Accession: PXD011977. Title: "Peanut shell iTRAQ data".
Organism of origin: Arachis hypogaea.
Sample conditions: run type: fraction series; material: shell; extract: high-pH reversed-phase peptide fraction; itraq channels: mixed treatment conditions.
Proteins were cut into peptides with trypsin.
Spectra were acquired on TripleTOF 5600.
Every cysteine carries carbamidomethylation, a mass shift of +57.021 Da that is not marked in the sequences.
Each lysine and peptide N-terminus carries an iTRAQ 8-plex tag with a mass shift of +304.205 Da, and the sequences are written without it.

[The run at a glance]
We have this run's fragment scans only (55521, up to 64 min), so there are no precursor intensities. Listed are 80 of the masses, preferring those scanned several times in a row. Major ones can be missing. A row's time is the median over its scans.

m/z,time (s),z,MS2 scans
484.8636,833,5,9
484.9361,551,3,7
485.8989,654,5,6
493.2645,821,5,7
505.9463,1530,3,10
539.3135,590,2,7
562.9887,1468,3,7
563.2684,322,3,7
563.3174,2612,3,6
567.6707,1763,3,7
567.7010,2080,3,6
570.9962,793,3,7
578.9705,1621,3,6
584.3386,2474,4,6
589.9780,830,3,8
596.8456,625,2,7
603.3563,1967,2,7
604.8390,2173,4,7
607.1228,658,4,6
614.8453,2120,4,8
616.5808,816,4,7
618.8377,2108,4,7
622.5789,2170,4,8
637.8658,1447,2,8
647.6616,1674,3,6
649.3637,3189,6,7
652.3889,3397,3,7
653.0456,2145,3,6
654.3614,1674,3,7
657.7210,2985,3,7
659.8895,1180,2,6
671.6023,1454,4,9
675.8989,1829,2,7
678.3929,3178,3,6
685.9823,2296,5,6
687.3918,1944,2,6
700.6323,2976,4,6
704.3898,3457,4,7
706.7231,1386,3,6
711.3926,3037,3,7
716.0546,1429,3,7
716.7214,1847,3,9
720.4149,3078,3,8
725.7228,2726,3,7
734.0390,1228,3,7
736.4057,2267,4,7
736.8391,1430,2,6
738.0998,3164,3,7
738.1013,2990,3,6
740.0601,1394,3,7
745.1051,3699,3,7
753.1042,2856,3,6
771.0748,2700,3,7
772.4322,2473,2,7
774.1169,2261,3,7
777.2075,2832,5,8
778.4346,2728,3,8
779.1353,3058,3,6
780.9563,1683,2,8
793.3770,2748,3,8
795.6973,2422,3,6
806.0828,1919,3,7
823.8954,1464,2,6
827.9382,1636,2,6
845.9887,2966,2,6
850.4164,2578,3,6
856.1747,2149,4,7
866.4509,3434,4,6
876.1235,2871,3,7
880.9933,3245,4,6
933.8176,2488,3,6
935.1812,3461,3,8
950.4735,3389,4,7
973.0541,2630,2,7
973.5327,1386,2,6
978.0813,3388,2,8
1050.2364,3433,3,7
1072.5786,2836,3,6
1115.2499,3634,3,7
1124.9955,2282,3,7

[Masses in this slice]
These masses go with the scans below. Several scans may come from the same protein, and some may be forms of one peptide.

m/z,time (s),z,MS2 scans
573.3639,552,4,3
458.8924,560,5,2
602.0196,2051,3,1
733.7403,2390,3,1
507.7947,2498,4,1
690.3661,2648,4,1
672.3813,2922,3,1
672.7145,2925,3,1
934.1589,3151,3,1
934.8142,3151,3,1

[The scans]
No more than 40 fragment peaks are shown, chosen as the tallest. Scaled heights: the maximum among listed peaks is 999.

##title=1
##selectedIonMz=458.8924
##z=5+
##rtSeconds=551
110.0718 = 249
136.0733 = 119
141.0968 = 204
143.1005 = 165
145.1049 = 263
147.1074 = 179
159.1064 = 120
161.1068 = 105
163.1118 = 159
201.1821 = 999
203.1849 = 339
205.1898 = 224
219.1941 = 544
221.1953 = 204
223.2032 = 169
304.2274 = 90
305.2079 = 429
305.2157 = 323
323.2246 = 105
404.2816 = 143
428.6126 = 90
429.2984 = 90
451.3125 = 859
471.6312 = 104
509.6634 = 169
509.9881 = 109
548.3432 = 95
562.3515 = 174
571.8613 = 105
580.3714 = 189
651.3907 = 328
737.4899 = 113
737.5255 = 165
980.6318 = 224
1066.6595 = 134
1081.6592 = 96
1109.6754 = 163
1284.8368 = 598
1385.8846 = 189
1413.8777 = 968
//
Match: KKDEIIAEK, 99%
From: Uncharacterized protein (Ahy_A10g048048, A0A445B455)
Assignments: 1413.88 (b4), 451.31 (y1), 1284.84 (b3), 651.39 (y3), 580.37 (y2), 1385.88 (a4), 562.35 (y2-H2O), 509.66 (b5 3+), 737.53 (b1)

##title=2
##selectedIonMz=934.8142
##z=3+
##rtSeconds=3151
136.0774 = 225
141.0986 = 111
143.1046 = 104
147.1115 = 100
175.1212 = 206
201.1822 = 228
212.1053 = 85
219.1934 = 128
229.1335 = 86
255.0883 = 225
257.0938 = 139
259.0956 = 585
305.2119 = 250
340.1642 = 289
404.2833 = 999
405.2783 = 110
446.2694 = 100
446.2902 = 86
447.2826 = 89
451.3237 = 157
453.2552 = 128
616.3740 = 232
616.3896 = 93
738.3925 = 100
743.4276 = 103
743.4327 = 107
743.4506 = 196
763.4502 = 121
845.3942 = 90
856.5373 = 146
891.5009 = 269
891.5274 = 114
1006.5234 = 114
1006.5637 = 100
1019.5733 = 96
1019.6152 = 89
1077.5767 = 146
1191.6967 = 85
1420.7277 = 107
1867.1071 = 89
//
Match: VPN[Deamidated]QLYLTM[Oxidation]DDLADQFGIGTLR with an M+1 precursor, 55% or VPNQ[Deamidated]LYLTM[Oxidation]DDLADQFGIGTLR with an M+1 precursor, 15% or VPN[Deamidated]Q[Deamidated]LYLTM[Oxidation]DDLADQFGIGTLR, 15% or anything else, 15%
From: Sulfite reductase [ferredoxin], chloroplastic (Ahy_B03g067018, A0A445A5G2)
Assignments under the best match: 404.28 (b1), 891.50 (y8), 305.21 (tag ion), 616.37 (y6), 136.08 (Y immonium), 175.12 (y1), 1077.58 (y10), 763.45 (y7), 1006.52 (y9), 1420.73 (y13), 446.27 (y4)

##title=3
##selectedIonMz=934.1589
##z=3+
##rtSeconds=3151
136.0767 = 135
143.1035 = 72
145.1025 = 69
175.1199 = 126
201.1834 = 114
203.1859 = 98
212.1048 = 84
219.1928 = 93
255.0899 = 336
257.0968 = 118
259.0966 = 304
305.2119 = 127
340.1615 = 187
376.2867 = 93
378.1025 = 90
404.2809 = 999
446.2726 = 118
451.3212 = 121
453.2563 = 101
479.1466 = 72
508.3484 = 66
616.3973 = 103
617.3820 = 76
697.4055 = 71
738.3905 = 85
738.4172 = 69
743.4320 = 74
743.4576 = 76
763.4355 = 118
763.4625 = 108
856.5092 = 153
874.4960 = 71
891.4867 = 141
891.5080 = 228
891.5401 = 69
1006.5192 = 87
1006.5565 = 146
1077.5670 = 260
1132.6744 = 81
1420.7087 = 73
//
Match: VPNQLYLTM[Oxidation]DDLADQFGIGTLR, 99%
From: Sulfite reductase [ferredoxin], chloroplastic (Ahy_B03g067018, A0A445A5G2)
Assignments: 404.28 (b1), 1077.57 (y10), 891.51 (y8), 340.16 (internal PNQ), 856.51 (b5), 136.08 (Y immonium), 305.21 (tag ion), 175.12 (y1), 763.44 (y7), 446.27 (y4), 376.29 (a1), 1006.52 (y9), 212.10 (internal PN), 1132.67 (b7), 743.43 (b4), 1420.71 (y13), 479.15 (internal TM[Oxidation]DD)

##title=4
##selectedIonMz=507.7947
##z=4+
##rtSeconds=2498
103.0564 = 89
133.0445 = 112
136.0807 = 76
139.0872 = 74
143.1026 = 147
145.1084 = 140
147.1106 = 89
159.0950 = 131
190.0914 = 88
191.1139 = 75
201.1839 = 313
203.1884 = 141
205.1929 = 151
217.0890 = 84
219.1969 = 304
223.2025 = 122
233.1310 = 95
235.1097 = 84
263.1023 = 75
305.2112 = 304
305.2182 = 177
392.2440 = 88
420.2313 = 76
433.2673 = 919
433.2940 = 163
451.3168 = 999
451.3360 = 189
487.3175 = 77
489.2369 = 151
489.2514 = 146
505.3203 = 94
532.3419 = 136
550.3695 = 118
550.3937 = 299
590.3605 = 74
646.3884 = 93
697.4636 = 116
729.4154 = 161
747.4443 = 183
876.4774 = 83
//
Match: unassigned

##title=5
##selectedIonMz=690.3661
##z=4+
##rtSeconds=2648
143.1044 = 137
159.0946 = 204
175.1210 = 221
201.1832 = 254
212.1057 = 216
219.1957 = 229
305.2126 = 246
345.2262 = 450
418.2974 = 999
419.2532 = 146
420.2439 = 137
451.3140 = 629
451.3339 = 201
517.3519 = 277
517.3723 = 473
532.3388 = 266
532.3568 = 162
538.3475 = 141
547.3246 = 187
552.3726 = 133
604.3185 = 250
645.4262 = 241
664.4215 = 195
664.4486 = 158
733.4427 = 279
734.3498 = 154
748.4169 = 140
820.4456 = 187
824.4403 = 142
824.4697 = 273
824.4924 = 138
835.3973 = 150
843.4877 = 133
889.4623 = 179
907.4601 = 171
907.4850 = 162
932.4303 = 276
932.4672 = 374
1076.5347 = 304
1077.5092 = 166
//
Match: IESADSVPNLHSIITASDGAMVAR, 90%
From: Pyruvate kinase (DS421_19g676130, A0A6B9VHT6)
Assignments: 418.30 (b1), 345.23 (y3), 604.32 (y6), 305.21 (tag ion), 175.12 (y1), 820.45 (b5), 889.46 (b6-H2O), 907.46 (b6)

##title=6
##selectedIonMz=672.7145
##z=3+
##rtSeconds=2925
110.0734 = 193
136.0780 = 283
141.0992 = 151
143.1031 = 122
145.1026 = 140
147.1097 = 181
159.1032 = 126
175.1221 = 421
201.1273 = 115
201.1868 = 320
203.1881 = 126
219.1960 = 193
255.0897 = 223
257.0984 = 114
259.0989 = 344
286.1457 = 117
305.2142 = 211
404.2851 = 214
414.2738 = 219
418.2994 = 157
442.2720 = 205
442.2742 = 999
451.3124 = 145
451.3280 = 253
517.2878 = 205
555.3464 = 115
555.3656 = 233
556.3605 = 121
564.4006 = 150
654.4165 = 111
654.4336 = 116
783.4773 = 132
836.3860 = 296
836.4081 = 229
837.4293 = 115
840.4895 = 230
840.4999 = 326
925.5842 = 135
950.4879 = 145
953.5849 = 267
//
Match: HIVEGILIGFDNLDR with an M+1 precursor, 99%
From: DNA gyrase subunit A, chloroplastic/mitochondrial (Ahy_A10g047099, A0A445B1K5)
Assignments: 175.12 (y1), 836.39 (y7), 953.58 (b6), 840.49 (b5), 414.27 (a1), 305.21 (tag ion), 442.27 (b1), 110.07 (H immonium), 925.58 (a6), 783.48 (b4), 555.35 (b2), 654.42 (b3)

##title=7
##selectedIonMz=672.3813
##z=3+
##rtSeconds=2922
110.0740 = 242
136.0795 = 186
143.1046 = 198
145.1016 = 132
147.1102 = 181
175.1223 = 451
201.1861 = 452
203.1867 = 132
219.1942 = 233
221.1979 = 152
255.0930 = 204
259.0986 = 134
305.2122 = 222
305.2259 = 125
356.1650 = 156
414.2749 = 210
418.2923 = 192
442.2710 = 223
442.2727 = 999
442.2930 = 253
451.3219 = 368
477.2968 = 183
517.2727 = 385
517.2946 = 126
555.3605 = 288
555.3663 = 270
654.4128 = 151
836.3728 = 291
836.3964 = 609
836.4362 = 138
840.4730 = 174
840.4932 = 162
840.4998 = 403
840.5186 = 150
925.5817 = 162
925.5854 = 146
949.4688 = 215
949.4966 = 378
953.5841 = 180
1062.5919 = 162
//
Match: HIVEGILIGFDNLDR, 99%
From: DNA gyrase subunit A, chloroplastic/mitochondrial (Ahy_A10g047099, A0A445B1K5)
Assignments: 836.40 (y7), 175.12 (y1), 517.27 (y4), 555.36 (b2), 110.07 (H immonium), 442.27 (b1), 305.21 (tag ion), 949.47 (y8), 414.27 (a1), 477.30 (b6 2+), 953.58 (b6), 840.49 (b5), 654.41 (b3), 925.59 (a6)

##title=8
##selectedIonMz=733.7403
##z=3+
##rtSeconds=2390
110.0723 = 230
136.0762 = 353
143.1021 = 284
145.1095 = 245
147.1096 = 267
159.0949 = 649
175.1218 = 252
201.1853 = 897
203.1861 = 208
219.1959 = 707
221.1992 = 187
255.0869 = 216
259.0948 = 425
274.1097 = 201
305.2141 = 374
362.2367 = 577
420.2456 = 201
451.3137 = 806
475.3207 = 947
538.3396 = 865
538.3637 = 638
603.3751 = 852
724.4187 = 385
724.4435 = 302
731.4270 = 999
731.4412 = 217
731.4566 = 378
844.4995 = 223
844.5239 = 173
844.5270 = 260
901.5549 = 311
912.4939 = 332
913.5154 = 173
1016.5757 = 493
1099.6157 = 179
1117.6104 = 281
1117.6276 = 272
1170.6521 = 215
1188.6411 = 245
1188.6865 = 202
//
Match: GLQQLGDTAVGMWSK, 99%
From: Pyruvate kinase (DS421_19g676130, A0A6B9VHT6)
Assignments: 475.32 (b2), 538.34 (y2), 603.38 (b3), 451.31 (y1), 362.24 (b1), 1016.58 (b7), 724.42 (y3), 305.21 (tag ion), 912.49 (y5), 901.55 (b6), 1117.61 (b8), 1188.64 (b9), 731.44 (b4), 1170.65 (b9-H2O), 1099.62 (b8-H2O), 844.52 (b5)

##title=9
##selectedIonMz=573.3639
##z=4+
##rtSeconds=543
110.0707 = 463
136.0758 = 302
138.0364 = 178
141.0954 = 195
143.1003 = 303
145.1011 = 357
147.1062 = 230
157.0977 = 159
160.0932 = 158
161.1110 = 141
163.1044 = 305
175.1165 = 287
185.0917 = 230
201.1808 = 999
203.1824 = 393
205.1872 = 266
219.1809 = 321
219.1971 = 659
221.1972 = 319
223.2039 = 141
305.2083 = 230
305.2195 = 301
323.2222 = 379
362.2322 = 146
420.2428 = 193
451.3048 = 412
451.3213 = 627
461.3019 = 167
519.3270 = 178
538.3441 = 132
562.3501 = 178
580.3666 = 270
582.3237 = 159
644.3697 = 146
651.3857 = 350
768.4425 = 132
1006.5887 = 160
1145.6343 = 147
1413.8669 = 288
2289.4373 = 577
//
The same neutral mass as scan 1, at another charge and at about the same time. The peaks in common include that scan's b4, y1, y2 and y3.
Match: KKDEIIAEK, 99%
From: Uncharacterized protein (Ahy_A10g048048, A0A445B455)
Assignments: 451.32 (y1), 651.39 (y3), 1413.87 (b4), 580.37 (y2), 305.21 (tag ion), 562.35 (y2-H2O), 1006.59 (y6), 768.44 (y8-H2O 2+)

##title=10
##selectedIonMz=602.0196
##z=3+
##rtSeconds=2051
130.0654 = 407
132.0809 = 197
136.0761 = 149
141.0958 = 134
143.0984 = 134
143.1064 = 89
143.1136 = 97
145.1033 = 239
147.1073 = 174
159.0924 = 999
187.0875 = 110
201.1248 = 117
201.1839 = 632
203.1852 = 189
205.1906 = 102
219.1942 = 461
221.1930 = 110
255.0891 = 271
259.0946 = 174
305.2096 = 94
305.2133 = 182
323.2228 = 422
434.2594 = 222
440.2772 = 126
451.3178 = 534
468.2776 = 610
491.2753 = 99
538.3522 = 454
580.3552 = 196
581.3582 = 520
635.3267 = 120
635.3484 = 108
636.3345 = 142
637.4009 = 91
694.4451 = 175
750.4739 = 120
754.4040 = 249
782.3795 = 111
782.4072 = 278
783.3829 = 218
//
Match: YLISSWGIEK, 99%
From: Sulfite reductase [ferredoxin], chloroplastic (Ahy_B03g067018, A0A445A5G2)
Assignments: 159.09 (W immonium), 468.28 (b1), 451.32 (y1), 581.36 (b2), 580.36 (y2), 305.21 (tag ion), 694.45 (b3), 136.08 (Y immonium), 440.28 (a1), 750.47 (y4)

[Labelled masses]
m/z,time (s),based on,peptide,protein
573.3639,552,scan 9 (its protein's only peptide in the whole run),KKDEIIAEK,Uncharacterized protein (A0A445B455) (rests on one peptide)
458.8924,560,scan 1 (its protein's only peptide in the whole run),KKDEIIAEK,Uncharacterized protein (A0A445B455) (rests on one peptide)
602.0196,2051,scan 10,YLISSWGIEK,"Sulfite reductase [ferredoxin], chloroplastic (A0A445A5G2)"
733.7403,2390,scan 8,GLQQLGDTAVGMWSK,Pyruvate kinase (A0A6B9VHT6)
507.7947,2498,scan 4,unlabelled,-
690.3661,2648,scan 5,IESADSVPNLHSIITASDGAMVAR,Pyruvate kinase (A0A6B9VHT6)
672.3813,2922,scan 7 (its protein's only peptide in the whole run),HIVEGILIGFDNLDR,"DNA gyrase subunit A, chloroplastic/mitochondrial (A0A445B1K5) (rests on one peptide)"
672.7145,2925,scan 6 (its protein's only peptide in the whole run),HIVEGILIGFDNLDR with an M+1 precursor,"DNA gyrase subunit A, chloroplastic/mitochondrial (A0A445B1K5) (rests on one peptide)"
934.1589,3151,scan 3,VPNQLYLTM[Oxidation]DDLADQFGIGTLR,"Sulfite reductase [ferredoxin], chloroplastic (A0A445A5G2)"
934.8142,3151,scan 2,VPN[Deamidated]QLYLTM[Oxidation]DDLADQFGIGTLR with an M+1 precursor (uncertain),"Sulfite reductase [ferredoxin], chloroplastic (A0A445A5G2)"

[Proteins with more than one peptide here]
- Scans 2, 3 and 10: 2 peptides of Sulfite reductase [ferredoxin], chloroplastic (Ahy_B03g067018, A0A445A5G2). These scans cover residues 137-158 and 375-384 of its 688 residues.
- Scans 5 and 8: 2 peptides of Pyruvate kinase (DS421_19g676130, A0A6B9VHT6). These scans cover residues 90-104 and 325-348 of its 578 residues.